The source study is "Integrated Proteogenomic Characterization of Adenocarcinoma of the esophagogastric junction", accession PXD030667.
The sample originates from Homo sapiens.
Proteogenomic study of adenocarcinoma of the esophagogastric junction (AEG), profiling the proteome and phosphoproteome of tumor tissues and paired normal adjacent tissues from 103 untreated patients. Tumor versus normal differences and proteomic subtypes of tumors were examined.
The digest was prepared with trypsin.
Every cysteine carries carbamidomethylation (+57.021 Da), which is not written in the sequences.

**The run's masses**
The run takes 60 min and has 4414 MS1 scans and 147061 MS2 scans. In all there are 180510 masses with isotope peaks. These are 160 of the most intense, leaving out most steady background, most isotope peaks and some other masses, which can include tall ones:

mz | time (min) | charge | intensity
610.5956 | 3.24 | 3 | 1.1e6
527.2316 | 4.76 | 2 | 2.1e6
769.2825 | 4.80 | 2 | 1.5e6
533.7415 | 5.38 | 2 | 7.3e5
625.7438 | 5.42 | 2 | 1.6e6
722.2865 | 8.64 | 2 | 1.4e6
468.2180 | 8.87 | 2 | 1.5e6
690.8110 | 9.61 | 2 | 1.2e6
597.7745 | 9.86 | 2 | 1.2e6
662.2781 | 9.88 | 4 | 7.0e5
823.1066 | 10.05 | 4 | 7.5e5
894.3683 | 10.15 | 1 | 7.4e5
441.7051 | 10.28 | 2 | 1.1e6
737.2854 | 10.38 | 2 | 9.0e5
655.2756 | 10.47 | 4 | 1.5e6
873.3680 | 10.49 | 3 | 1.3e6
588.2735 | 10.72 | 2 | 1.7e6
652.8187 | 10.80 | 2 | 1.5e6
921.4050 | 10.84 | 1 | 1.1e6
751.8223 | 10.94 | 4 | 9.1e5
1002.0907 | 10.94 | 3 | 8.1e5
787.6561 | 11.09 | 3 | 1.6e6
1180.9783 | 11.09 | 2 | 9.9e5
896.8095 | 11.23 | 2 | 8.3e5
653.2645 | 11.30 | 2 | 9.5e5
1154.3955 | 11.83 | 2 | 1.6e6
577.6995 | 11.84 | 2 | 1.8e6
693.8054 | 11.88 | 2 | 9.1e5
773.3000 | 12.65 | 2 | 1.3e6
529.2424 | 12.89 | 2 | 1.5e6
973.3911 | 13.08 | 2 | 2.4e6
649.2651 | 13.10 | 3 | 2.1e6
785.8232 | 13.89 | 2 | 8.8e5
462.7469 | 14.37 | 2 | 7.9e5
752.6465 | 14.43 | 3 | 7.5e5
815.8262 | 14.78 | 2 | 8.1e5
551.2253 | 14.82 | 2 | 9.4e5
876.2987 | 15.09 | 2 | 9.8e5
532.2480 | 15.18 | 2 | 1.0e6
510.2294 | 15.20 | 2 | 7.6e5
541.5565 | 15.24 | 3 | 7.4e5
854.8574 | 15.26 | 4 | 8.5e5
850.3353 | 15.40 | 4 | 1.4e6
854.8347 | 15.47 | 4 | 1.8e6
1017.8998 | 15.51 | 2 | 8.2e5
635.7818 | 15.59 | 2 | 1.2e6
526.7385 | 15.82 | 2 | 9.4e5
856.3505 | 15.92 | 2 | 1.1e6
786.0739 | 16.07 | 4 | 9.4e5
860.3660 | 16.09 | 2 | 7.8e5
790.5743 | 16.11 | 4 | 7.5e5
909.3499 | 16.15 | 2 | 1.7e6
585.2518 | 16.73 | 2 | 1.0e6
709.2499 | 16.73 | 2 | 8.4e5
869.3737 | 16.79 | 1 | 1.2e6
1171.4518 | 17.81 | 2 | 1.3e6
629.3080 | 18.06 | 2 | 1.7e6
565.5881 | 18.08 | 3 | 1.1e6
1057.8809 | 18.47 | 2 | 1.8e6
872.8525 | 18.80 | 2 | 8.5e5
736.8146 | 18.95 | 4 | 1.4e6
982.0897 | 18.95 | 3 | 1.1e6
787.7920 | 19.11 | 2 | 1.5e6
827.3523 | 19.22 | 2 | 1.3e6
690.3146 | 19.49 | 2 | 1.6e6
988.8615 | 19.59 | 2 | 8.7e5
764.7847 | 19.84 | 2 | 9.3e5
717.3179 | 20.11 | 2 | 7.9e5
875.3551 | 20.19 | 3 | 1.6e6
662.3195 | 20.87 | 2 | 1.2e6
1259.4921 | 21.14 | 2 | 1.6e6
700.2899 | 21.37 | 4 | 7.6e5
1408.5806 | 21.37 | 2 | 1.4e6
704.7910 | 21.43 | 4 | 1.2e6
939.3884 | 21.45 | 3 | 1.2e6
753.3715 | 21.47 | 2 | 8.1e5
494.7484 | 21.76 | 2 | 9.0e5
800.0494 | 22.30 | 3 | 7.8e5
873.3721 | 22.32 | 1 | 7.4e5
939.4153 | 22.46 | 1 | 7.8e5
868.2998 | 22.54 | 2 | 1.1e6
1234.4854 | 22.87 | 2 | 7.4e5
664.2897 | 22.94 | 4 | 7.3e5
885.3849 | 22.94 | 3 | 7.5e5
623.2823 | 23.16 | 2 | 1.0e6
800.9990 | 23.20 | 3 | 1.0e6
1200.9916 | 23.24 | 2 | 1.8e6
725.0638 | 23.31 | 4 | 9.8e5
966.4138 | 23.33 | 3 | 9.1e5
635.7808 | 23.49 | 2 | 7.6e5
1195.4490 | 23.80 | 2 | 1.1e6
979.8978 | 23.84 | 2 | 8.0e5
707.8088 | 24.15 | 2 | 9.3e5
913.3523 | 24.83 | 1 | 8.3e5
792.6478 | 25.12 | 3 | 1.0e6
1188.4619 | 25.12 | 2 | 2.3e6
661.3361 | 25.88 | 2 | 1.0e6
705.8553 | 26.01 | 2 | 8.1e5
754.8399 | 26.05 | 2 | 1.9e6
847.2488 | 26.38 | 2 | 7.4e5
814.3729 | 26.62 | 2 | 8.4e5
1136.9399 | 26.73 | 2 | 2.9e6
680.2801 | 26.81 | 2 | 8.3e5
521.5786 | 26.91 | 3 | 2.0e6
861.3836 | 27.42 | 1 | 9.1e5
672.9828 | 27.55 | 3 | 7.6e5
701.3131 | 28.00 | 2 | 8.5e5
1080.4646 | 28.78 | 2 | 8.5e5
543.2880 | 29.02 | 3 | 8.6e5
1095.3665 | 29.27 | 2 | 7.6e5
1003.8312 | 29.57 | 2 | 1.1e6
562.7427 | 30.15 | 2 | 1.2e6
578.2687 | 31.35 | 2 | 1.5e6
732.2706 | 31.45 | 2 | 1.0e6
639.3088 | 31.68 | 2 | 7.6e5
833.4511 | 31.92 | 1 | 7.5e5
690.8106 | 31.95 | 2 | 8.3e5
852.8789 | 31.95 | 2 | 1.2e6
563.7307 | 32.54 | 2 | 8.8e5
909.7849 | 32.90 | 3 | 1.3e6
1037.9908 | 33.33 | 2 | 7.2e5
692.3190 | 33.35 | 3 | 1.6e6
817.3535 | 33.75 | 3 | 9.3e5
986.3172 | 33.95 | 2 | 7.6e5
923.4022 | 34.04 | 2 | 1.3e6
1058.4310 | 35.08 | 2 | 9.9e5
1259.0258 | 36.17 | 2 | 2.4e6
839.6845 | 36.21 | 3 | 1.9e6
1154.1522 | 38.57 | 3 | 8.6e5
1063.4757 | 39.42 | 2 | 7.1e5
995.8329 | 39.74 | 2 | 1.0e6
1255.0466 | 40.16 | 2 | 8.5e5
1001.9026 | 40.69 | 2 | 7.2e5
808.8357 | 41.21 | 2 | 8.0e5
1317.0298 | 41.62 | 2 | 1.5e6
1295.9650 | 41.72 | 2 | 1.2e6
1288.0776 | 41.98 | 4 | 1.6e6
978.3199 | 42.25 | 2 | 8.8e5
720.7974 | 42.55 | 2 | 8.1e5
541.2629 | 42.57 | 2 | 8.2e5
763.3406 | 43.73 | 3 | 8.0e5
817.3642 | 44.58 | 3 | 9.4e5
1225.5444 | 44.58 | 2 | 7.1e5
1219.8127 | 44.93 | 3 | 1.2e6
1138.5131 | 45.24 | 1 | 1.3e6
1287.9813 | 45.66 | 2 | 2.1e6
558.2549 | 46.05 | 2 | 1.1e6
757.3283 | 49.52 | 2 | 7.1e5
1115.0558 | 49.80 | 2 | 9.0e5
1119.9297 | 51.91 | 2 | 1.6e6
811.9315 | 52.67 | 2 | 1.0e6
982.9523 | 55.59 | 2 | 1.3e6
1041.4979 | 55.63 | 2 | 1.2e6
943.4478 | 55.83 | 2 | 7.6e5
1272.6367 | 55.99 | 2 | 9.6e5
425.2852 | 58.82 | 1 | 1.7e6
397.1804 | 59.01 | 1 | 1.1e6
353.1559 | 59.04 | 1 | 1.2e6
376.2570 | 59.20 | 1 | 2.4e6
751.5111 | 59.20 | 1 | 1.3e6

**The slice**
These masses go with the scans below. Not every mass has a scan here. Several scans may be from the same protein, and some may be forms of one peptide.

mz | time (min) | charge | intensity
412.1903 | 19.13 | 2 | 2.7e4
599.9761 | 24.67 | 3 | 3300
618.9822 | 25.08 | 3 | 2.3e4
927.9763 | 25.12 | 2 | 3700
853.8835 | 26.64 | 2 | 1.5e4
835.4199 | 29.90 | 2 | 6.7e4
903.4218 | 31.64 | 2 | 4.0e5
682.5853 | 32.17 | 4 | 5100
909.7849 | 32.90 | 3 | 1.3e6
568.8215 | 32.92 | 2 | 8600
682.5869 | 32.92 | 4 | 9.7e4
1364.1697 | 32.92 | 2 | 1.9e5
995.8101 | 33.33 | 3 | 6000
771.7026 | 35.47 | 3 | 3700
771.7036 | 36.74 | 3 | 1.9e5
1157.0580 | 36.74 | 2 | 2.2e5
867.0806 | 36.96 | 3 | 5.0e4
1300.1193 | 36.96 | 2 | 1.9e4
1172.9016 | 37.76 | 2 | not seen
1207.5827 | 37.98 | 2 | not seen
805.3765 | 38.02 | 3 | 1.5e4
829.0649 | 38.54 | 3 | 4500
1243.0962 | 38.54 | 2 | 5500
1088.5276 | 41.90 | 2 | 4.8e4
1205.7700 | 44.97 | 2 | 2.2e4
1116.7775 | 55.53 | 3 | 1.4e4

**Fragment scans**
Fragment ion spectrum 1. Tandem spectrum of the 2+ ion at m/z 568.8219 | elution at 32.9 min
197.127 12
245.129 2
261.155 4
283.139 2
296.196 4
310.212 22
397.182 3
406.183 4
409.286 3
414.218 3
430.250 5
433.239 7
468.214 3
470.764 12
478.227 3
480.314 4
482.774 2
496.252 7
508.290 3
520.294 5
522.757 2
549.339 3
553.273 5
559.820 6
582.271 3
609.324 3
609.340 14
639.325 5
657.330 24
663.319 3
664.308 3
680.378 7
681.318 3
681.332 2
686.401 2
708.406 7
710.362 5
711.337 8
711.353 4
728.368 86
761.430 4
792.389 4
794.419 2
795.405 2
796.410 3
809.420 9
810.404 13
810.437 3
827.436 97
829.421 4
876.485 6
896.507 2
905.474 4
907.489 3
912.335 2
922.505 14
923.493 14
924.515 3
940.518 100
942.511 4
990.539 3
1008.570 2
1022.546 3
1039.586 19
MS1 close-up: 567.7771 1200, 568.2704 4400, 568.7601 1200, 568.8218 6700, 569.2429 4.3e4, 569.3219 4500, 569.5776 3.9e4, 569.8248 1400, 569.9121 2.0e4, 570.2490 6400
What each peak is:
| m/z | ion |
|---|---|
| 197.127 | b2+ |
| 261.155 | y2+ |
| 310.212 | b3+ |
| 397.182 | internal ASHT |
| 409.286 | b4+ |
| 414.218 | y8++ |
| 433.239 | y4+ |
| 470.764 | y9++ |
| 480.314 | b5+ |
| 520.294 | y10++ |
| 549.339 | b6-H2O+ |
| 553.273 | y5-NH3+ |
| 559.820 | parent-H2O++ |
| 639.325 | y6-H2O+ |
| 657.330 | y6+ |
| 686.401 | b7-H2O+ |
| 710.362 | y7-H2O+ |
| 711.337 | y7-NH3+ |
| 728.368 | y7+ |
| 809.420 | y8-H2O+ |
| 810.404 | y8-NH3+ |
| 827.436 | y8+ |
| 876.485 | b9+ |
| 922.505 | y9-H2O+ |
| 923.493 | y9-NH3+ |
| 940.518 | y9+ |
| 990.539 | b10+ |
| 1022.546 | y10-NH3+ |
| 1039.586 | y10+ |
First choice: PVIVASHTANK
Est. probability: 99%
Runners-up: n/a
Source protein: Coatomer subunit beta' (COPB2, P35606)

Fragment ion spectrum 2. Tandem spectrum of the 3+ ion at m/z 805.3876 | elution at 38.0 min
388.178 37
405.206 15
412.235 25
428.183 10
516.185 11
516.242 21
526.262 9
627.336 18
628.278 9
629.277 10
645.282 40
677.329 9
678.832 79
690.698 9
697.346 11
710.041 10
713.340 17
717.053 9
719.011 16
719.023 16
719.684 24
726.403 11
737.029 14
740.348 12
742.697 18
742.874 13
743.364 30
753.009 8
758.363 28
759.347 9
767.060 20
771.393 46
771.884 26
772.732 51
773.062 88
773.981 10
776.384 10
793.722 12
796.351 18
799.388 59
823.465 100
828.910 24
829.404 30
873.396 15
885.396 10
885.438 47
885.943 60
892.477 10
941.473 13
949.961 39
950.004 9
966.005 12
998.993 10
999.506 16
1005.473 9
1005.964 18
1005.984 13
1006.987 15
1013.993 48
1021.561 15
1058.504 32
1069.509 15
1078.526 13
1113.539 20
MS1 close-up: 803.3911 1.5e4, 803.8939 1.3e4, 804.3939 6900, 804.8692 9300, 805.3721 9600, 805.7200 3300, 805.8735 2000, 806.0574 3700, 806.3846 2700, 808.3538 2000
What each peak is:
| m/z | ion |
|---|---|
| 388.178 | b4+ |
| 412.235 | y8++ |
| 516.242 | b5+ |
| 627.336 | y6+ |
| 645.282 | b6+ |
| 678.832 | y13++ |
| 719.011 | y20+++ |
| 726.403 | y7+ |
| 740.348 | b7-H2O+ |
| 742.697 | y21+++ |
| 742.874 | y14++ |
| 758.363 | b7+ |
| 771.393 | y15++ |
| 772.732 | parent-H3PO4+++ |
| 773.062 | parent-H3PO4+++ iso1 |
| 796.351 | b15++ |
| 799.388 | parent-H2O+++ |
| 823.465 | y8+ |
| 828.910 | y16++ |
| 829.404 | y16++ iso1 |
| 873.396 | b8+ |
| 885.396 | b17-H2O++ |
| 885.438 | y17++ |
| 885.943 | y17++ iso1 |
| 949.961 | y18++ |
| 1005.473 | y19-NH3++ |
| 1013.993 | y19++ |
| 1021.561 | y10+ |
| 1058.504 | b10+ |
| 1069.509 | y20-NH3++ |
| 1113.539 | y21++ |
First choice: STAQQELDGKPAS(+79.97)PTPVIVASHT
Est. probability: 98%
Runners-up: n/a
Source protein: Coatomer subunit beta' (COPB2, P35606)

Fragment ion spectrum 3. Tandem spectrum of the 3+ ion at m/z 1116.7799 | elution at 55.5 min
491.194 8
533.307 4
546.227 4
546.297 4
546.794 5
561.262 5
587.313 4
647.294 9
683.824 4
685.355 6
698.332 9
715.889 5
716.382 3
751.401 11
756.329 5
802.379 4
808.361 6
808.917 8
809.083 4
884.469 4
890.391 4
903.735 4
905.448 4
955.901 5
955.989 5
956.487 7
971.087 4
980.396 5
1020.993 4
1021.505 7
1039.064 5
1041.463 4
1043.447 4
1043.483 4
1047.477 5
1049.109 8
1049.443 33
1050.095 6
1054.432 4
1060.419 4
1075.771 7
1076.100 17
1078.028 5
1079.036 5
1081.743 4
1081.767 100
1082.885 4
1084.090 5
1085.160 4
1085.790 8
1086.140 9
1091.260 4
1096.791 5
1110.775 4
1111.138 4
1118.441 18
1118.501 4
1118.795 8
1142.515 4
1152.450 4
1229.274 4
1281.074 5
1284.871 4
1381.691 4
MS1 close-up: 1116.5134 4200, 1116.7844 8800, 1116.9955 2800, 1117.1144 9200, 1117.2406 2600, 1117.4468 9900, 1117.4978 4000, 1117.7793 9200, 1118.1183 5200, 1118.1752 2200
What each peak is:
| m/z | ion |
|---|---|
| 955.989 | y16++ |
| 956.487 | y16++ iso1 |
| 1078.028 | y18++ |
| 1110.775 | parent-NH3+++ |
| 1142.515 | y19++ |
First choice: EDCFES(+79.97)ESEDEFYKQSWVLPGEEANSR selected as M+1
Est. probability: 20%
Runners-up: EDCFESESEDEFYKQS(+79.97)WVLPGEEANSR selected as M+1 15%; DGAPFCPECY(+79.97)FERFSPRCGFCNQPIR selected as M+1 10%; EDCFESES(+79.97)EDEFYKQSWVLPGEEANSR selected as M+1 10%
Source protein: G-protein coupled receptor-associated sorting protein 2 (GPRASP2, Q96D09), if the peptide is right

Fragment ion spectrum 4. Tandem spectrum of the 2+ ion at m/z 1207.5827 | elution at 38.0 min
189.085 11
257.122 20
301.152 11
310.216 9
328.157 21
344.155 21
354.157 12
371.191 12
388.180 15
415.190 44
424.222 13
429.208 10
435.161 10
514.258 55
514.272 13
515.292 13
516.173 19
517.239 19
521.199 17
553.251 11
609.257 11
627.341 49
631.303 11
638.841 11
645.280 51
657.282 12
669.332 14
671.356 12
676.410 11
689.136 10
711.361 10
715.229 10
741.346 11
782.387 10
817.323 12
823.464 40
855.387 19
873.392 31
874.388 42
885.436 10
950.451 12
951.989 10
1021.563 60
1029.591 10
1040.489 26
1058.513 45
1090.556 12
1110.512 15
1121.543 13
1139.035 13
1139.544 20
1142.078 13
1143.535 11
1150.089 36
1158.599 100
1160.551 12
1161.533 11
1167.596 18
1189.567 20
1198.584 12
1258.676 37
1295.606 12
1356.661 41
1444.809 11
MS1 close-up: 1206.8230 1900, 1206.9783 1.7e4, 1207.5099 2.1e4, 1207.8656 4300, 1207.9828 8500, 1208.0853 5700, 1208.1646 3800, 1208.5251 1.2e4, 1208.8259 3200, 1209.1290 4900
Same neutral mass as scan 2, in a different charge state and at about the same time. The peaks in common include that scan's b4+, b6+, b8+, b10+, y6+, y8+, y10+ and y17++.
What each peak is:
| m/z | ion |
|---|---|
| 189.085 | b2+ |
| 257.122 | y2+ |
| 328.157 | internal AQQ |
| 344.155 | y3+ |
| 371.191 | internal QEL |
| 388.180 | b4+ |
| 415.190 | y4+ |
| 429.208 | internal TAQQ |
| 514.258 | y5+ |
| 627.341 | y6+ |
| 645.280 | b6+ |
| 741.346 | b7-NH3+ |
| 823.464 | y8+ |
| 855.387 | b8-H2O+ |
| 873.392 | b8+ |
| 885.436 | y17++ |
| 1021.563 | y10+ |
| 1040.489 | b10-H2O+ |
| 1058.513 | b10+ |
| 1139.035 | b22-H2O++ |
| 1139.544 | b22-NH3++ |
| 1158.599 | parent-H3PO4++ |
| 1198.584 | parent-H2O++ |
| 1258.676 | y13-H3PO4+ |
| 1295.606 | b13-H3PO4+ |
| 1356.661 | y13+ |
First choice: STAQQELDGKPAS(+79.97)PTPVIVASHT
Est. probability: 99%
Runners-up: n/a
Source protein: Coatomer subunit beta' (COPB2, P35606)

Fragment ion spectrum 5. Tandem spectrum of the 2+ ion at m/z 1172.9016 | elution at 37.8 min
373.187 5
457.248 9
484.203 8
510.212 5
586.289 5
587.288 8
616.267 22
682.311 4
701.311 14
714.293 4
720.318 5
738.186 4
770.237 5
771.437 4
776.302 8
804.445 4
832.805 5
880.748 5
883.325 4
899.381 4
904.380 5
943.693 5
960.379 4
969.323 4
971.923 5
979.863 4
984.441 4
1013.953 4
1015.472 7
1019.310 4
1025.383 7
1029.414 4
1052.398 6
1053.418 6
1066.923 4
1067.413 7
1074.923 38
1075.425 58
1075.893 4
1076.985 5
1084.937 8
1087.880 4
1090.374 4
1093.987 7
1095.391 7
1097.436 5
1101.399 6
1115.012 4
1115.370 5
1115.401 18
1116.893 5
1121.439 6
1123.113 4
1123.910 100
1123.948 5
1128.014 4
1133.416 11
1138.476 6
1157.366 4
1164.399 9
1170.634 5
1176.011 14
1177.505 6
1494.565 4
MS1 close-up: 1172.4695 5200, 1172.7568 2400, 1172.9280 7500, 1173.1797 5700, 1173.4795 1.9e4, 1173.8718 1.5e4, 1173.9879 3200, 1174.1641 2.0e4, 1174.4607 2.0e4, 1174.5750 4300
What each peak is:
| m/z | ion |
|---|---|
| 457.248 | y3+ |
| 586.289 | y4+ |
| 616.267 | b5+ |
| 701.311 | y5+ |
| 776.302 | b6+ |
| 899.381 | y7-H3PO4+ |
| 969.323 | b15-H3PO4++ |
| 1052.398 | b8+ |
| 1121.439 | b9-H3PO4+ |
| 1123.910 | parent-H3PO4++ |
| 1164.399 | parent-NH3++ |
First choice: TNREDCFES(+79.97)ES(+79.97)EDEFYK
Est. probability: 99%
Runners-up: n/a
Source protein: G-protein coupled receptor-associated sorting protein 2 (GPRASP2, Q96D09)

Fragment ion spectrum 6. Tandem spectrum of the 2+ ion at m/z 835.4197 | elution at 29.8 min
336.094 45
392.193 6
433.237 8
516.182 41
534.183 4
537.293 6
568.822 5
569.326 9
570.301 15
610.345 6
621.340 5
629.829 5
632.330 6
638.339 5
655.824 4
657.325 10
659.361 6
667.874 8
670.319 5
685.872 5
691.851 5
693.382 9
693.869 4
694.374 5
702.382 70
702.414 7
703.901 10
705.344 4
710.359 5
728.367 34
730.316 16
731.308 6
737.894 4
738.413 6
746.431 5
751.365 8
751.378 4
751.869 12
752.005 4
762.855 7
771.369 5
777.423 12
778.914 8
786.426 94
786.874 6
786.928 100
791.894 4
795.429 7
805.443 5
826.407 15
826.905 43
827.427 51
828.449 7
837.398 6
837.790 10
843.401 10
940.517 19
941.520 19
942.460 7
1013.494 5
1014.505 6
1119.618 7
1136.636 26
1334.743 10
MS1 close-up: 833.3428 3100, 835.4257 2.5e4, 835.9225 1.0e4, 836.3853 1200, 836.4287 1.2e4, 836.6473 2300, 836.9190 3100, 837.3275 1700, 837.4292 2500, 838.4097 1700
Relative to scan 1, the neutral mass is about 533.20 Da heavier. The peaks in common include scan 1's y4+, y6+, y7+, y8+ and y9+. Moved by the same mass: scan 1's b2+ to 730.316 (b7+ here), b3+ to 843.401 (b8+ here), b4+ to 942.460 (b9+ here), b5+ to 1013.494 (b10+ here).
What each peak is:
| m/z | ion |
|---|---|
| 336.094 | b3+ |
| 433.237 | y4+ |
| 516.182 | b5-H2O+ |
| 568.822 | y11++ |
| 570.301 | y5+ |
| 610.345 | y12-H2O++ |
| 632.330 | b7-H3PO4+ |
| 657.325 | y6+ |
| 659.361 | y13-NH3++ |
| 667.874 | y13++ |
| 702.382 | y14-H3PO4++ |
| 705.344 | b14++ |
| 710.359 | y7-H2O+ |
| 728.367 | y7+ |
| 730.316 | b7+ |
| 737.894 | y15-H3PO4++ |
| 751.378 | y14++ |
| 786.426 | parent-H3PO4++ |
| 786.928 | parent-H3PO4++ iso1 |
| 826.407 | parent-H2O++ |
| 826.905 | parent-NH3++ |
| 827.427 | y8+ |
| 843.401 | b8+ |
| 940.517 | y9+ |
| 941.520 | y9+ iso1 |
| 942.460 | b9+ |
| 1013.494 | b10+ |
| 1119.618 | y11-NH3+ |
| 1136.636 | y11+ |
| 1334.743 | y13+ |
First choice: PAS(+79.97)PTPVIVASHTANK
Est. probability: 99%
Runners-up: n/a
Source protein: Coatomer subunit beta' (COPB2, P35606)

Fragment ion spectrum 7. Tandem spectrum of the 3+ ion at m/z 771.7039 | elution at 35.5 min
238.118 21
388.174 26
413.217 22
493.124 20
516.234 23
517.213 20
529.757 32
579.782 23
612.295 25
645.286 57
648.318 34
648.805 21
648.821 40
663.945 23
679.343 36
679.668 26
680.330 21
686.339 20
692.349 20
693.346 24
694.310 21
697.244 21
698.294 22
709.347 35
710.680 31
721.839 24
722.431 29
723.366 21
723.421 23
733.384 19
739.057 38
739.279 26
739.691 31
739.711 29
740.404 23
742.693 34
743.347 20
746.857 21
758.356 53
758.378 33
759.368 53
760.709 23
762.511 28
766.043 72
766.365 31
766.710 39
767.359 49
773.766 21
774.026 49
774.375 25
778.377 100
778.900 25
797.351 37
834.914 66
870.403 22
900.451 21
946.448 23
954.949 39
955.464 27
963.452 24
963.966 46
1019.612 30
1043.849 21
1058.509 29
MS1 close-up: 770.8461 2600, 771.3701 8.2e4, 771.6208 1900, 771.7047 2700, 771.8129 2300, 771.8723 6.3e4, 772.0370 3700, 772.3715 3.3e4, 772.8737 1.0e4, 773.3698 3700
What each peak is:
| m/z | ion |
|---|---|
| 413.217 | y4+ |
| 516.234 | b5+ |
| 529.757 | b10++ |
| 579.782 | y11++ |
| 645.286 | b6+ |
| 648.318 | b13-H3PO4++ |
| 648.821 | b13-H3PO4++ iso1 |
| 692.349 | y13++ |
| 722.431 | y7+ |
| 739.057 | parent-H3PO4+++ |
| 742.693 | y21+++ |
| 758.378 | b7+ |
| 766.043 | parent-NH3+++ |
| 778.377 | y15++ |
| 834.914 | y16++ |
| 954.949 | y18-NH3++ |
| 1058.509 | b10+ |
First choice: STAQQELDGKPAS(+79.97)PTPVIVASH
Est. probability: 45%
Runners-up: STAQQELDGKPASPT(+79.97)PVIVASH 10%
Localization is not certain.
Source protein: Coatomer subunit beta' (COPB2, P35606), if the peptide is right

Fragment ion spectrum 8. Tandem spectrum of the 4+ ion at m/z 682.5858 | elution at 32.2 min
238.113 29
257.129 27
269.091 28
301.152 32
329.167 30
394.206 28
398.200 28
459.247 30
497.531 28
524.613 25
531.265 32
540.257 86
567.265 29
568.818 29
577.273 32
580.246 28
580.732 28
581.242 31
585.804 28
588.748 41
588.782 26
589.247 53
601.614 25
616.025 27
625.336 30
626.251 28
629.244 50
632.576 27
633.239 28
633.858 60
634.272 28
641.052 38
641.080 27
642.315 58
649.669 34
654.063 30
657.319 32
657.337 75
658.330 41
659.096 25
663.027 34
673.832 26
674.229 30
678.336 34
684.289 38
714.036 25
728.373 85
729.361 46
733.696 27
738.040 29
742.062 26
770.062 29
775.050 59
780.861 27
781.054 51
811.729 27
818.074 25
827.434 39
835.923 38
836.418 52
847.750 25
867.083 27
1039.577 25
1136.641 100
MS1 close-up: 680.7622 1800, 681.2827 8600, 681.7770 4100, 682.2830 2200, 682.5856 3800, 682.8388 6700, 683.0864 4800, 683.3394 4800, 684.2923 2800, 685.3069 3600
What each peak is:
| m/z | ion |
|---|---|
| 301.152 | internal TAQ |
| 329.167 | y6++ |
| 398.200 | internal DGKP |
| 568.818 | y11++ |
| 657.319 | b13++ |
| 657.337 | y6+ |
| 678.336 | parent-NH3++++ |
| 728.373 | y7+ |
| 738.040 | y21+++ |
| 827.434 | y8+ |
| 1039.577 | y10+ |
| 1136.641 | y11+ |
First choice: STAQQELDGKPASPT(+79.97)PVIVASHTANK
Est. probability: 45%
Runners-up: STAQQELDGKPAS(+79.97)PTPVIVASHTANK 25%; S(+79.97)TAQQELDGKPASPTPVIVASHTANK 10%; ST(+79.97)AQQELDGKPASPTPVIVASHTANK 5%
Localization is not certain.
Source protein: Coatomer subunit beta' (COPB2, P35606)

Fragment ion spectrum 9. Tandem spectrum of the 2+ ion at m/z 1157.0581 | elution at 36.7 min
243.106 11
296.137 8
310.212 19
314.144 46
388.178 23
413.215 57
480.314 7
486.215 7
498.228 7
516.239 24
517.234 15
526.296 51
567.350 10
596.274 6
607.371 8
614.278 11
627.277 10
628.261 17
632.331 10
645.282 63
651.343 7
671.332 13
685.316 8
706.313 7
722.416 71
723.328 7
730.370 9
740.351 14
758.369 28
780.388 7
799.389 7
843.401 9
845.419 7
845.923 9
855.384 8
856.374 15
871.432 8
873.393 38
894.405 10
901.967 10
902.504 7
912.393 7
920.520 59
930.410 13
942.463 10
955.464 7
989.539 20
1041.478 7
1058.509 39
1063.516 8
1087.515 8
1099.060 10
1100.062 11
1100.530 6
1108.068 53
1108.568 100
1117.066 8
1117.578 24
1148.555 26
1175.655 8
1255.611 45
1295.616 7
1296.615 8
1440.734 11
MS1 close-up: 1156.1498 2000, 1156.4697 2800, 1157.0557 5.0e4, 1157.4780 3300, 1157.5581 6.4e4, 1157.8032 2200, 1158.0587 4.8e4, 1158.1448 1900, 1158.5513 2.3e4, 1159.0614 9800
Against scan 2, this peptide measures about 101.04 Da lighter. Shared peaks include that scan's b4+, b5+, b6+, b7+, b8+ and b10+. Moved by the same mass: scan 2's y6+ to 526.296 (y5+ here), y8+ to 722.416 (y7+ here), y10+ to 920.520 (y9+ here).
What each peak is:
| m/z | ion |
|---|---|
| 243.106 | y2+ |
| 296.137 | y3-H2O+ |
| 310.212 | internal PVI |
| 314.144 | y3+ |
| 388.178 | b4+ |
| 413.215 | y4+ |
| 480.314 | internal PVIVA |
| 486.215 | internal QELD |
| 498.228 | b5-H2O+ |
| 516.239 | b5+ |
| 526.296 | y5+ |
| 567.350 | internal PVIVAS |
| 627.277 | b6-H2O+ |
| 628.261 | b6-NH3+ |
| 645.282 | b6+ |
| 722.416 | y7+ |
| 730.370 | a7+ |
| 740.351 | b7-H2O+ |
| 758.369 | b7+ |
| 845.419 | b17-H3PO4++ |
| 845.923 | b17-H3PO4++ iso1 |
| 855.384 | b8-H2O+ |
| 856.374 | b8-NH3+ |
| 873.393 | b8+ |
| 894.405 | b17++ |
| 901.967 | b18-H3PO4++ |
| 902.504 | y9-H2O+ |
| 912.393 | b9-H2O+ |
| 920.520 | y9+ |
| 930.410 | b9+ |
| 989.539 | y10-H3PO4+ |
| 1041.478 | b10-NH3+ |
| 1058.509 | b10+ |
| 1087.515 | y10+ |
| 1108.068 | parent-H3PO4++ |
| 1108.568 | parent-H3PO4++ iso1 |
| 1148.555 | parent-NH3++ |
| 1255.611 | y12+ |
| 1295.616 | b13-H3PO4+ |
| 1296.615 | b13-H3PO4+ iso1 |
| 1440.734 | y14+ |
First choice: STAQQELDGKPAS(+79.97)PTPVIVASH
Est. probability: 99%
Runners-up: n/a
Source protein: Coatomer subunit beta' (COPB2, P35606)

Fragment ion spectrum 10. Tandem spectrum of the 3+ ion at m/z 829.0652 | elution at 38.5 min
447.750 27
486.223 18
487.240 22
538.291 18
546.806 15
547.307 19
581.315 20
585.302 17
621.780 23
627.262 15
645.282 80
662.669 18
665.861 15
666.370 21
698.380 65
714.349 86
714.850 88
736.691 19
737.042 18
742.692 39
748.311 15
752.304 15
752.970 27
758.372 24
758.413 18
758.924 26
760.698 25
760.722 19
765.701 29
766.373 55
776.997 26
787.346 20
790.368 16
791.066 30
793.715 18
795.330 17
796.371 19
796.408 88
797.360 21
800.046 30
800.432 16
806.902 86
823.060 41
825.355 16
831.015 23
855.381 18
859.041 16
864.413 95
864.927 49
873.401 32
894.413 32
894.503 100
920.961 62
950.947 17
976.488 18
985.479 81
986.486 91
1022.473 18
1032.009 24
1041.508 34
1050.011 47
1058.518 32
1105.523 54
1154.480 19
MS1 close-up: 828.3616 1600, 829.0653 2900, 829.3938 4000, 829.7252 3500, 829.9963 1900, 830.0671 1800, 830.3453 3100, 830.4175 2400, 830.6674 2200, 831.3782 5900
Compared with scan 4, this peptide measures about 71.02 Da heavier. Shared peaks include scan 4's b6+, b8+ and b10+. Moved by the same mass, divided by the ion's charge: that scan's y4+ to 486.223 (y5+ here), y6+ to 698.380 (y7+ here), y8+ to 894.503 (y9+ here), y17++ to 920.961 (y18++ here).
What each peak is:
| m/z | ion |
|---|---|
| 447.750 | y9++ |
| 486.223 | y5+ |
| 546.806 | y11++ |
| 547.307 | y11++ iso1 |
| 581.315 | y12-H3PO4++ |
| 585.302 | y6+ |
| 627.262 | b6-H2O+ |
| 645.282 | b6+ |
| 698.380 | y7+ |
| 714.349 | y14++ |
| 714.850 | y14++ iso1 |
| 742.692 | y21+++ |
| 758.372 | b7+ |
| 766.373 | y22+++ |
| 787.346 | b15-H2O++ |
| 796.408 | parent-H3PO4+++ |
| 806.902 | y16++ |
| 823.060 | parent-H2O+++ |
| 855.381 | b8-H2O+ |
| 864.413 | y17++ |
| 873.401 | b8+ |
| 894.413 | b17++ |
| 894.503 | y9+ |
| 920.961 | y18++ |
| 950.947 | b18++ |
| 976.488 | y19-H2O++ |
| 985.479 | y19++ |
| 1058.518 | b10+ |
First choice: STAQQELDGKPAS(+79.97)PTPVIVASHTA
Est. probability: 85%
Runners-up: STAQQELDGKPASPT(+79.97)PVIVASHTA 5%
Localization is not certain.
Source protein: Coatomer subunit beta' (COPB2, P35606)

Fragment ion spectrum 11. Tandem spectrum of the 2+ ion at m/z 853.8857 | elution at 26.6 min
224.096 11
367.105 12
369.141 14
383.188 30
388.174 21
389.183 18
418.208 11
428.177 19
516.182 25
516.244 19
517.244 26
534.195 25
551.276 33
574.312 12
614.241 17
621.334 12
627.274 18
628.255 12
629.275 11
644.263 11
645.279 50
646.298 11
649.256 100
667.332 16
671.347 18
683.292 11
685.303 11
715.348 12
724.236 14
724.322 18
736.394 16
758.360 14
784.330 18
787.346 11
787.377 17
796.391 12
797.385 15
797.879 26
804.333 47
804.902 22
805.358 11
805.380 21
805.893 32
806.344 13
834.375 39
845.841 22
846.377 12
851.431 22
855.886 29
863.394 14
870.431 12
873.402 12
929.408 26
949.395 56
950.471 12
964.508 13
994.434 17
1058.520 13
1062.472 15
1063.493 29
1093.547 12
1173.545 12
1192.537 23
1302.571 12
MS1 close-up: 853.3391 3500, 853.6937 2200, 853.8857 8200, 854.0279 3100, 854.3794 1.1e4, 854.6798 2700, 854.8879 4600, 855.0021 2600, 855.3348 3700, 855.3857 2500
Relative to scan 9, this peptide measures about 606.34 Da lighter. The peaks in common include scan 9's b4+, b5+, b6+, b7+, b8+ and b10+. Moved by the same mass: that scan's y12+ to 649.256 (y6+ here), y14+ to 834.375 (y8+ here).
What each peak is:
| m/z | ion |
|---|---|
| 383.188 | y4-H3PO4+ |
| 388.174 | b4+ |
| 516.244 | b5+ |
| 534.195 | y5-H2O+ |
| 551.276 | y6-H3PO4+ |
| 627.274 | b6-H2O+ |
| 628.255 | b6-NH3+ |
| 645.279 | b6+ |
| 649.256 | y6+ |
| 724.322 | y13++ |
| 736.394 | y8-H3PO4+ |
| 758.360 | b7+ |
| 787.346 | b15-H2O++ |
| 804.902 | parent-H3PO4++ |
| 834.375 | y8+ |
| 851.431 | y9-H3PO4+ |
| 873.402 | b8+ |
| 949.395 | y9+ |
| 964.508 | y10-H3PO4+ |
| 1058.520 | b10+ |
| 1062.472 | y10+ |
| 1093.547 | y11-H3PO4+ |
| 1302.571 | y12-NH3+ |
First choice: STAQQELDGKPAS(+79.97)PTP
Est. probability: 85%
Runners-up: n/a
Source protein: Coatomer subunit beta' (COPB2, P35606)

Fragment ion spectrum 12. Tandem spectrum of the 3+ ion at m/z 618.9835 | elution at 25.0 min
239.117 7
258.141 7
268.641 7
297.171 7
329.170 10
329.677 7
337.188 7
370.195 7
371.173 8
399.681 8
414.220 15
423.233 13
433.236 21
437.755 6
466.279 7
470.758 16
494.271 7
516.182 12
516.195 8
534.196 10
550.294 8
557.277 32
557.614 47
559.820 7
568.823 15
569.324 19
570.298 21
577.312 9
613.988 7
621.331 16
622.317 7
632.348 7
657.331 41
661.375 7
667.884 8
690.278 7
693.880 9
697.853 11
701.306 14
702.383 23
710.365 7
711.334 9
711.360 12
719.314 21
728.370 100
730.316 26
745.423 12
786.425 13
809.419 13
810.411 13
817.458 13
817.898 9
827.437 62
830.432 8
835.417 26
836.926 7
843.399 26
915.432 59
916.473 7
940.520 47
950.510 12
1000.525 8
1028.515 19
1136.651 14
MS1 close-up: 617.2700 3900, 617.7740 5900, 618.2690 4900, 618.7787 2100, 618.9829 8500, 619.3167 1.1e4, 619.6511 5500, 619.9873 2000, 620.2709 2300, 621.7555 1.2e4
Compared with scan 6, the neutral mass is about 185.10 Da heavier. Recurring here: scan 6's y4+, y5+, y6+, y7+, y8+, y9+, y11+ and y11++. Shifted by that mass: that scan's b7+ to 915.432 (b9+ here), b8+ to 1028.515 (b10+ here).
What each peak is:
| m/z | ion |
|---|---|
| 329.170 | y6++ |
| 337.188 | b4-NH3+ |
| 399.681 | b8-H2O++ |
| 414.220 | y8++ |
| 423.233 | b5-H3PO4+ |
| 433.236 | y4+ |
| 470.758 | y9++ |
| 534.196 | internal PAS(+79.97)PT |
| 557.277 | y16+++ |
| 557.614 | y16+++ iso1 |
| 559.820 | y11-H2O++ |
| 568.823 | y11++ |
| 569.324 | y11++ iso1 |
| 570.298 | y5+ |
| 621.331 | b7-H3PO4+ |
| 657.331 | y6+ |
| 701.306 | b7-H2O+ |
| 702.383 | y14-H3PO4++ |
| 710.365 | y7-H2O+ |
| 711.334 | y7-NH3+ |
| 719.314 | b7+ |
| 728.370 | y7+ |
| 786.425 | y16-H3PO4++ |
| 809.419 | y8-H2O+ |
| 810.411 | y8-NH3+ |
| 817.458 | b9-H3PO4+ |
| 827.437 | y8+ |
| 835.417 | y16++ |
| 915.432 | b9+ |
| 940.520 | y9+ |
| 1000.525 | a10+ |
| 1028.515 | b10+ |
| 1136.651 | y11+ |
First choice: GKPAS(+79.97)PTPVIVASHTANK
Est. probability: 98%
Runners-up: n/a
Source protein: Coatomer subunit beta' (COPB2, P35606)

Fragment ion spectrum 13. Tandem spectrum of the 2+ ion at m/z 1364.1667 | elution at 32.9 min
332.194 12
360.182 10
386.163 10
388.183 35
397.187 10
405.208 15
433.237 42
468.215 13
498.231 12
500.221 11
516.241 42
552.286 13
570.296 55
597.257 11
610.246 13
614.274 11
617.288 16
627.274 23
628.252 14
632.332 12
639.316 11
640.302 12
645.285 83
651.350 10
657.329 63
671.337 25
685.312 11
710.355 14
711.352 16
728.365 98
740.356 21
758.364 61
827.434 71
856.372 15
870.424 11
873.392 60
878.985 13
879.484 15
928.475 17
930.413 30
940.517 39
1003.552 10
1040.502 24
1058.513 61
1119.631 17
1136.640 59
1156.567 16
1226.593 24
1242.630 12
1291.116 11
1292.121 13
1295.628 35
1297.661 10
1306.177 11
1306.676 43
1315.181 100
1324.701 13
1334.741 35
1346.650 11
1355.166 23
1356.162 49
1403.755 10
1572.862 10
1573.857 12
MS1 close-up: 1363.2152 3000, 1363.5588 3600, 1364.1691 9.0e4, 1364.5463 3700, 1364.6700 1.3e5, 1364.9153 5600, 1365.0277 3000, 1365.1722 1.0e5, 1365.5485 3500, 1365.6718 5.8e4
Compared with scan 10, this peptide measures about 242.15 Da heavier. Recurring here: scan 10's b6+, b7+, b8+ and b10+. Shifted by that mass: that scan's y5+ to 728.365 (y7+ here), y6+ to 827.434 (y8+ here), y7+ to 940.517 (y9+ here), y9+ to 1136.640 (y11+ here).
What each peak is:
| m/z | ion |
|---|---|
| 332.194 | y3+ |
| 386.163 | internal QQE |
| 388.183 | b4+ |
| 433.237 | y4+ |
| 498.231 | b5-H2O+ |
| 516.241 | b5+ |
| 552.286 | y5-H2O+ |
| 570.296 | y5+ |
| 617.288 | a6+ |
| 627.274 | b6-H2O+ |
| 628.252 | b6-NH3+ |
| 639.316 | y6-H2O+ |
| 640.302 | y6-NH3+ |
| 645.285 | b6+ |
| 657.329 | y6+ |
| 710.355 | y7-H2O+ |
| 728.365 | y7+ |
| 740.356 | b7-H2O+ |
| 758.364 | b7+ |
| 827.434 | y8+ |
| 856.372 | b8-NH3+ |
| 873.392 | b8+ |
| 878.985 | y18-H3PO4++ |
| 879.484 | y18-H3PO4++ iso1 |
| 930.413 | b9+ |
| 940.517 | y9+ |
| 1040.502 | b10-H2O+ |
| 1058.513 | b10+ |
| 1136.640 | y11+ |
| 1226.593 | b12+ |
| 1291.116 | b25++ |
| 1295.628 | b13-H3PO4+ |
| 1315.181 | parent-H3PO4++ |
| 1334.741 | y13+ |
| 1355.166 | parent-H2O++ |
| 1403.755 | y14-H3PO4+ |
First choice: STAQQELDGKPAS(+79.97)PTPVIVASHTANK
Est. probability: 95%
Runners-up: n/a
Source protein: Coatomer subunit beta' (COPB2, P35606)

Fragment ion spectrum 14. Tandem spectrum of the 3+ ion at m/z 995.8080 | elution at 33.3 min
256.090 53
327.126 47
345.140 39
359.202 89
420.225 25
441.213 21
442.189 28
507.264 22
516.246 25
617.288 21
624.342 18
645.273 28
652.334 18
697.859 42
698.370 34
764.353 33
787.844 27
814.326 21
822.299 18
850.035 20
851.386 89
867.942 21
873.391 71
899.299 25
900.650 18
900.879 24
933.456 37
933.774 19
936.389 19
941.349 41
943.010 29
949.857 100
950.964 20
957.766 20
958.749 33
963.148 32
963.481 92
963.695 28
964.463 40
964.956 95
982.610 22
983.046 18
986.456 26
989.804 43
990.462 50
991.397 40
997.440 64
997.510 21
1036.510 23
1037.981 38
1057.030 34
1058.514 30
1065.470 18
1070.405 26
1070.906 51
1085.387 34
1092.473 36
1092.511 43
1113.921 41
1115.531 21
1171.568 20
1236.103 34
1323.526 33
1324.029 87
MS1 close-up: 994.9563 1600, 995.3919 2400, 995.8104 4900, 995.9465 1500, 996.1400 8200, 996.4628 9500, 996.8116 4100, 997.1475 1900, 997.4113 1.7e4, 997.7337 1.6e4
What each peak is:
| m/z | ion |
|---|---|
| 516.246 | b5+ |
| 617.288 | a6+ |
| 645.273 | b6+ |
| 697.859 | y13++ |
| 787.844 | b15-NH3++ |
| 873.391 | b8+ |
| 950.964 | b18++ |
| 963.148 | parent-H3PO4+++ |
| 963.481 | parent-H3PO4+++ iso1 |
| 964.463 | y18++ |
| 986.456 | y9+ |
| 989.804 | parent-H2O+++ |
| 1057.030 | y20++ |
| 1058.514 | b10+ |
First choice: STAQQELDGKPAS(+79.97)PTPVIVASHTANKEE
Est. probability: 20%
Runners-up: STAQQELDGKPASPT(+79.97)PVIVASHTANKEE 5%
Localization is not certain.
Source protein: Coatomer subunit beta' (COPB2, P35606), if the peptide is right

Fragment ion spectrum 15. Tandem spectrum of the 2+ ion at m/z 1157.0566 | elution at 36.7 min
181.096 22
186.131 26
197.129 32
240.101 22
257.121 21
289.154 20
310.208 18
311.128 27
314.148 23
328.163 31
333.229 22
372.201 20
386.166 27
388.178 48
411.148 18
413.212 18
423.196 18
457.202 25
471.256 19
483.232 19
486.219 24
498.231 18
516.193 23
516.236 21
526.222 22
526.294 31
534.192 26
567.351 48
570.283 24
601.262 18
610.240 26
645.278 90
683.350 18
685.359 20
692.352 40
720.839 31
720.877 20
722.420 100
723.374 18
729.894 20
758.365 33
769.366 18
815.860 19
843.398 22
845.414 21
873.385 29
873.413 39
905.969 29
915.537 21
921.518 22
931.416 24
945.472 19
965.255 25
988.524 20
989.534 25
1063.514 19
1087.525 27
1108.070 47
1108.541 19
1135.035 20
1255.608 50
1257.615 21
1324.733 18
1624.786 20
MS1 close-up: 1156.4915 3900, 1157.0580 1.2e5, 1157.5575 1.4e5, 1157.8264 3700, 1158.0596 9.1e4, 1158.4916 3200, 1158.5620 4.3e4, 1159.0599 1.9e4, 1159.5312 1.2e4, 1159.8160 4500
The same precursor as scan 9 and at about the same time. Shared peaks include scan 9's b7+, b8+, y3+, y4+, y5+, y7+, y10+ and y12+.
What each peak is:
| m/z | ion |
|---|---|
| 314.148 | y3+ |
| 386.166 | internal QQE |
| 388.178 | b4+ |
| 413.212 | y4+ |
| 457.202 | internal AQQE |
| 486.219 | internal QELD |
| 498.231 | b5-H2O+ |
| 516.236 | b5+ |
| 526.294 | y5+ |
| 534.192 | internal PAS(+79.97)PT |
| 567.351 | internal PVIVAS |
| 645.278 | b6+ |
| 683.350 | y13-H2O++ |
| 692.352 | y13++ |
| 720.877 | y14++ |
| 722.420 | y7+ |
| 758.365 | b7+ |
| 769.366 | y15-H2O++ |
| 845.414 | b17-H3PO4++ |
| 873.385 | b8+ |
| 989.534 | y10-H3PO4+ |
| 1087.525 | y10+ |
| 1108.070 | parent-H3PO4++ |
| 1255.608 | y12+ |
First choice: STAQQELDGKPAS(+79.97)PTPVIVASH
Est. probability: 55%
Runners-up: STAQQELDGKPASPT(+79.97)PVIVASH 45%
Localization is not certain.
Source protein: Coatomer subunit beta' (COPB2, P35606)

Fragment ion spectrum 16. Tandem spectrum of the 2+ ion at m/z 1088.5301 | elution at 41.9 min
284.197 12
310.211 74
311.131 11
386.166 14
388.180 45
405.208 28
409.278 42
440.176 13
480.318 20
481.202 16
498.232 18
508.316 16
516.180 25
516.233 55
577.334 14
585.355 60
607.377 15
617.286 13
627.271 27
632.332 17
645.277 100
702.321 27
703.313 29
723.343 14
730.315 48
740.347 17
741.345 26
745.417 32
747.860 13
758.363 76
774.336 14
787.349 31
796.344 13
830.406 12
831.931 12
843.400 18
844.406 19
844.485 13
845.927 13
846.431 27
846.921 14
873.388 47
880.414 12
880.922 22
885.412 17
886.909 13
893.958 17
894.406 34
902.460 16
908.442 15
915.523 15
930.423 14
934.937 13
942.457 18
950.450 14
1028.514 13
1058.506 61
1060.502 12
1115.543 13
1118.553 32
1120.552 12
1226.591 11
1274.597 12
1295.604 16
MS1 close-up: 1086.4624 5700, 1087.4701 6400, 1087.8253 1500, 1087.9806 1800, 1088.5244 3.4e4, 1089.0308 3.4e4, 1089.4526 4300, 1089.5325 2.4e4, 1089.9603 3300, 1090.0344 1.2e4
Relative to scan 9, the neutral mass is about 137.06 Da lighter. The peaks in common include that scan's b4+, b5+, b6+, b7+, b8+, b10+ and b17++. Shifted by that mass: scan 9's y7+ to 585.355 (y6+ here), y10+ to 950.450 (y9+ here), y12+ to 1118.553 (y11+ here).
What each peak is:
| m/z | ion |
|---|---|
| 284.197 | internal IVA |
| 310.211 | internal PVI |
| 386.166 | internal QQE |
| 388.180 | b4+ |
| 409.278 | internal PVIV |
| 480.318 | internal PVIVA |
| 498.232 | b5-H2O+ |
| 516.233 | b5+ |
| 585.355 | y6+ |
| 607.377 | internal PTPVIV |
| 617.286 | a6+ |
| 627.271 | b6-H2O+ |
| 645.277 | b6+ |
| 740.347 | b7-H2O+ |
| 741.345 | b7-NH3+ |
| 758.363 | b7+ |
| 787.349 | b15-H2O++ |
| 796.344 | b15++ |
| 873.388 | b8+ |
| 885.412 | b17-H2O++ |
| 894.406 | b17++ |
| 950.450 | y9+ |
| 1058.506 | b10+ |
| 1118.553 | y11+ |
| 1226.591 | b12+ |
| 1295.604 | b13-H3PO4+ |
First choice: STAQQELDGKPAS(+79.97)PTPVIVAS
Est. probability: 95%
Runners-up: n/a
Source protein: Coatomer subunit beta' (COPB2, P35606)

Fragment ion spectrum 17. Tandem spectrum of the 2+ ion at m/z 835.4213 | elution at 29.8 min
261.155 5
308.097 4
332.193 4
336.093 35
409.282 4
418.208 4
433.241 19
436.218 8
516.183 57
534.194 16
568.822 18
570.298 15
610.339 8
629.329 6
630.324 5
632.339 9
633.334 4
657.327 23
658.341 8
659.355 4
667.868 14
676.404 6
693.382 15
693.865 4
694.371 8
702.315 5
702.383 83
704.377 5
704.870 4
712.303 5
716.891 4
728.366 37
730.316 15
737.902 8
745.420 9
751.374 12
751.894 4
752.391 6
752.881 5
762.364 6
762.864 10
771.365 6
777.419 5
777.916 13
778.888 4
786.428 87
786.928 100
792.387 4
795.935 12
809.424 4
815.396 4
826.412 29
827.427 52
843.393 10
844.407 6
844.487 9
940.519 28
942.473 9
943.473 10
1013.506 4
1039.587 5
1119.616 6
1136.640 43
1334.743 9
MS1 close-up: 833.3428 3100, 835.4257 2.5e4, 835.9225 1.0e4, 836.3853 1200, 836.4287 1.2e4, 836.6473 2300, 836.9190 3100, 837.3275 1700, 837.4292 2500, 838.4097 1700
The same precursor as scan 6 and at about the same time. Shared peaks include that scan's y7+, y8+, y9+, y11+, y11++, y13+, y13++ and y14++.
What each peak is:
| m/z | ion |
|---|---|
| 261.155 | y2+ |
| 308.097 | a3+ |
| 332.193 | y3+ |
| 336.093 | b3+ |
| 409.282 | internal PVIV |
| 433.241 | y4+ |
| 436.218 | b5-H3PO4+ |
| 516.183 | b5-H2O+ |
| 534.194 | b5+ |
| 568.822 | y11++ |
| 570.298 | y5+ |
| 610.339 | y12-H2O++ |
| 632.339 | b7-H3PO4+ |
| 657.327 | y6+ |
| 659.355 | y13-NH3++ |
| 667.868 | y13++ |
| 702.383 | y14-H3PO4++ |
| 712.303 | b7-H2O+ |
| 728.366 | y7+ |
| 730.316 | b7+ |
| 737.902 | y15-H3PO4++ |
| 745.420 | b8-H3PO4+ |
| 751.374 | y14++ |
| 762.364 | b15++ |
| 762.864 | b15++ iso1 |
| 786.428 | parent-H3PO4++ |
| 786.928 | parent-H3PO4++ iso1 |
| 809.424 | y8-H2O+ |
| 826.412 | parent-H2O++ |
| 827.427 | y8+ |
| 843.393 | b8+ |
| 844.487 | b9-H3PO4+ |
| 940.519 | y9+ |
| 942.473 | b9+ |
| 943.473 | b9+ iso1 |
| 1013.506 | b10+ |
| 1039.587 | y10+ |
| 1119.616 | y11-NH3+ |
| 1136.640 | y11+ |
| 1334.743 | y13+ |
First choice: PAS(+79.97)PTPVIVASHTANK
Est. probability: 99%
Runners-up: n/a
Source protein: Coatomer subunit beta' (COPB2, P35606)

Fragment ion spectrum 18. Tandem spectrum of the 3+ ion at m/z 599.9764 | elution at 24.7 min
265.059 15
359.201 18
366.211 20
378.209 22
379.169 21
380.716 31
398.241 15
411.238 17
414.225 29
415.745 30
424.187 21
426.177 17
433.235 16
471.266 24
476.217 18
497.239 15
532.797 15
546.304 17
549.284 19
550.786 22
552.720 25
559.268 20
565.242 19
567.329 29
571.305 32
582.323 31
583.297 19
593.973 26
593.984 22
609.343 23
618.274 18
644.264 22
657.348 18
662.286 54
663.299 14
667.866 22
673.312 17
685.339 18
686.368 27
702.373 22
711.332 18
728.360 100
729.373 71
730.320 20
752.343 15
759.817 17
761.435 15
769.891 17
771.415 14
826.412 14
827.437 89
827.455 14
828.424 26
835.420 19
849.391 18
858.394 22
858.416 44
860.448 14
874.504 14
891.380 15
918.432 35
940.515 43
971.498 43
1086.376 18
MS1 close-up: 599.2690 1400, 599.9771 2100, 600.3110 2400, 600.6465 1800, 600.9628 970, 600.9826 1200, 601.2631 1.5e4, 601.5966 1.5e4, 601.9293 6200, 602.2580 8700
Against scan 12, the neutral mass is about 57.02 Da lighter. Shared peaks include that scan's y4+, y7+, y8+, y8++, y9+ and y16++. Moved by the same mass: scan 12's b7+ to 662.286 (b6+ here), b9+ to 858.416 (b8+ here), b10+ to 971.498 (b9+ here).
What each peak is:
| m/z | ion |
|---|---|
| 265.059 | internal S(+79.97)P |
| 366.211 | b4-H3PO4+ |
| 380.716 | b8-H3PO4++ |
| 414.225 | y8++ |
| 433.235 | y4+ |
| 567.329 | parent-H3PO4+++ |
| 571.305 | b11++ |
| 593.973 | parent-H2O+++ |
| 662.286 | b6+ |
| 667.866 | y13++ |
| 702.373 | y14-H3PO4++ |
| 711.332 | y7-NH3+ |
| 728.360 | y7+ |
| 826.412 | b16++ |
| 827.437 | y8+ |
| 835.420 | y16++ |
| 858.416 | b8+ |
| 940.515 | y9+ |
| 971.498 | b9+ |
First choice: KPAS(+79.97)PTPVIVASHTANK
Est. probability: 95%
Runners-up: KPASPT(+79.97)PVIVASHTANK 5%
Localization is not certain.
Source protein: Coatomer subunit beta' (COPB2, P35606)

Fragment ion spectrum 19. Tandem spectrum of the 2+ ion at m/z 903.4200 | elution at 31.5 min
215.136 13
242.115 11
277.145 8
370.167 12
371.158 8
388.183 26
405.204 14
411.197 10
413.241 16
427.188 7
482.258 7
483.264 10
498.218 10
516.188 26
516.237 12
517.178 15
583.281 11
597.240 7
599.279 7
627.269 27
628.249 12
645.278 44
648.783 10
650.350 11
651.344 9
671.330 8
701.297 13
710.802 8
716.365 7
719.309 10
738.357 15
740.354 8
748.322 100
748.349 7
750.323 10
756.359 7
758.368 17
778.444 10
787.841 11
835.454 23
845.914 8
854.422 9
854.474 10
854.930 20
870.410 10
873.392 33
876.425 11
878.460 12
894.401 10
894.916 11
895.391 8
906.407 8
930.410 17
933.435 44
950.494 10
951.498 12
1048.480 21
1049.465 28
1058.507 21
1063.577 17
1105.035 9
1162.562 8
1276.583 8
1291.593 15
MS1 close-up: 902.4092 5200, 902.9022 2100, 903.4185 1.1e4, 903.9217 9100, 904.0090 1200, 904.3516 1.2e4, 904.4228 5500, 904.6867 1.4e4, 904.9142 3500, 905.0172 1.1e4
Compared with scan 11, this peptide measures about 99.07 Da heavier. The peaks in common include scan 11's b4+, b5+, b6+, b7+, b8+ and b10+. Shifted by that mass: that scan's y6+ to 748.322 (y7+ here), y8+ to 933.435 (y9+ here), y9+ to 1048.480 (y10+ here).
What each peak is:
| m/z | ion |
|---|---|
| 215.136 | y2+ |
| 242.115 | b3-H2O+ |
| 370.167 | b4-H2O+ |
| 371.158 | b4-NH3+ |
| 388.183 | b4+ |
| 413.241 | y4+ |
| 482.258 | y5-H3PO4+ |
| 516.237 | b5+ |
| 627.269 | b6-H2O+ |
| 628.249 | b6-NH3+ |
| 645.278 | b6+ |
| 650.350 | y7-H3PO4+ |
| 740.354 | b7-H2O+ |
| 748.322 | y7+ |
| 758.368 | b7+ |
| 778.444 | y8-H3PO4+ |
| 787.841 | b15-NH3++ |
| 835.454 | y9-H3PO4+ |
| 854.422 | parent-H3PO4++ |
| 873.392 | b8+ |
| 876.425 | y8+ |
| 894.401 | parent-H2O++ |
| 894.916 | parent-NH3++ |
| 930.410 | b9+ |
| 933.435 | y9+ |
| 950.494 | y10-H3PO4+ |
| 1048.480 | y10+ |
| 1058.507 | b10+ |
| 1063.577 | y11-H3PO4+ |
First choice: STAQQELDGKPAS(+79.97)PTPV
Est. probability: 98%
Runners-up: n/a
Source protein: Coatomer subunit beta' (COPB2, P35606)

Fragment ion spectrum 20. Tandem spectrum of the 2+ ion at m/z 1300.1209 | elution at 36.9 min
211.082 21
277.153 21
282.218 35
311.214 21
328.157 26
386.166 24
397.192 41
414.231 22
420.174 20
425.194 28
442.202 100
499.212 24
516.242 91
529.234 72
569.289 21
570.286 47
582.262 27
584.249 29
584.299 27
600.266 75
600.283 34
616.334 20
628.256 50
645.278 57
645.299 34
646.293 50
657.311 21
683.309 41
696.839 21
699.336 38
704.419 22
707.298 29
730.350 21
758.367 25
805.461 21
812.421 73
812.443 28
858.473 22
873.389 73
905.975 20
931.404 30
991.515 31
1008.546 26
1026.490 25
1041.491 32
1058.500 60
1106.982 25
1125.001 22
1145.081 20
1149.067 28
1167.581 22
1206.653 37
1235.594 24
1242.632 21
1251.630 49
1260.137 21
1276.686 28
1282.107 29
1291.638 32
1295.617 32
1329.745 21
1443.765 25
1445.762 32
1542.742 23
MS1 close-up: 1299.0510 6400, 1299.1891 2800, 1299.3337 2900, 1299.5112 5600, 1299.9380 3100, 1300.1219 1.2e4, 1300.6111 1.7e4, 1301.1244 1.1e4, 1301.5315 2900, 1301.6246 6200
Relative to scan 10, this peptide measures about 114.05 Da heavier. Shared peaks include scan 10's b6+, b7+, b8+ and b10+. Moved by the same mass: that scan's y5+ to 600.266 (y6+ here), y7+ to 812.421 (y8+ here), y9+ to 1008.546 (y10+ here).
What each peak is:
| m/z | ion |
|---|---|
| 328.157 | internal AQQ |
| 386.166 | internal QQE |
| 414.231 | internal LDGK |
| 442.202 | y4+ |
| 499.212 | b5-NH3+ |
| 516.242 | b5+ |
| 529.234 | y5+ |
| 582.262 | y6-H2O+ |
| 600.266 | y6+ |
| 628.256 | b6-NH3+ |
| 645.278 | b6+ |
| 696.839 | b14-H3PO4++ |
| 699.336 | y7+ |
| 758.367 | b7+ |
| 812.421 | y8+ |
| 873.389 | b8+ |
| 991.515 | y10-NH3+ |
| 1008.546 | y10+ |
| 1041.491 | b10-NH3+ |
| 1058.500 | b10+ |
| 1206.653 | y12+ |
| 1295.617 | b13-H3PO4+ |
| 1443.765 | y15-H3PO4+ |
First choice: STAQQELDGKPAS(+79.97)PTPVIVASHTAN
Est. probability: 98%
Runners-up: n/a
Source protein: Coatomer subunit beta' (COPB2, P35606)

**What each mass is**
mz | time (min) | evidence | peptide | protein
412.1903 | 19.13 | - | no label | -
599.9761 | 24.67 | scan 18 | KPAS(+79.97)PTPVIVASHTANK (site uncertain) | COPB2
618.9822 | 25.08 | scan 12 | GKPAS(+79.97)PTPVIVASHTANK | COPB2
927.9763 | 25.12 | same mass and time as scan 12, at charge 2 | GKPAS(+79.97)PTPVIVASHTANK | COPB2
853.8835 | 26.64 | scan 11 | STAQQELDGKPAS(+79.97)PTP | COPB2
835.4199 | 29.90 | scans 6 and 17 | PAS(+79.97)PTPVIVASHTANK | COPB2
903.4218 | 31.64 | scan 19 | STAQQELDGKPAS(+79.97)PTPV | COPB2
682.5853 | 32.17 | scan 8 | STAQQELDGKPASPT(+79.97)PVIVASHTANK (site uncertain) | COPB2
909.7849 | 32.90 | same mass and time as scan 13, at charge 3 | STAQQELDGKPAS(+79.97)PTPVIVASHTANK | COPB2
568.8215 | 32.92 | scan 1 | PVIVASHTANK | COPB2
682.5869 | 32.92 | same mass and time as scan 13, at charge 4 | STAQQELDGKPAS(+79.97)PTPVIVASHTANK | COPB2
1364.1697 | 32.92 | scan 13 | STAQQELDGKPAS(+79.97)PTPVIVASHTANK | COPB2
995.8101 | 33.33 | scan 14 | STAQQELDGKPAS(+79.97)PTPVIVASHTANKEE (only a guess) | COPB2, if the peptide is right
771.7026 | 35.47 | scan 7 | STAQQELDGKPAS(+79.97)PTPVIVASH (only a guess) | COPB2, if the peptide is right
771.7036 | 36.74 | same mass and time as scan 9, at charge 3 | STAQQELDGKPAS(+79.97)PTPVIVASH | COPB2
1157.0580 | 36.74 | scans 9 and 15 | STAQQELDGKPAS(+79.97)PTPVIVASH | COPB2
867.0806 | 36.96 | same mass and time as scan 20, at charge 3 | STAQQELDGKPAS(+79.97)PTPVIVASHTAN | COPB2
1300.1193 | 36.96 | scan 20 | STAQQELDGKPAS(+79.97)PTPVIVASHTAN | COPB2
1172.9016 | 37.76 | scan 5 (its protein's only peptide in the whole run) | TNREDCFES(+79.97)ES(+79.97)EDEFYK | GPRASP2 (rests on one peptide)
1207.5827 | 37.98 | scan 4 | STAQQELDGKPAS(+79.97)PTPVIVASHT | COPB2
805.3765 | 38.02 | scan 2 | STAQQELDGKPAS(+79.97)PTPVIVASHT | COPB2
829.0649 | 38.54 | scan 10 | STAQQELDGKPAS(+79.97)PTPVIVASHTA (site uncertain) | COPB2
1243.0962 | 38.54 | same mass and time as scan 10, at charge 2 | STAQQELDGKPAS(+79.97)PTPVIVASHTA (site uncertain) | COPB2
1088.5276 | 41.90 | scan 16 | STAQQELDGKPAS(+79.97)PTPVIVAS | COPB2
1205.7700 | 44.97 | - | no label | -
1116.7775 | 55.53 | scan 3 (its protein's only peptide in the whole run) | EDCFES(+79.97)ESEDEFYKQSWVLPGEEANSR selected as M+1 (only a guess) | GPRASP2, if the peptide is right (rests on one peptide)

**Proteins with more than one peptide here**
- Scans 1, 2, 4, 6, 8, 9, 10, 11, 12, 13, 15, 16, 17, 18, 19 and 20: 12 peptides of Coatomer subunit beta' (COPB2, P35606). These scans cover residues 847-872 of its 906 residues. Scans 7 and 14 may belong here too.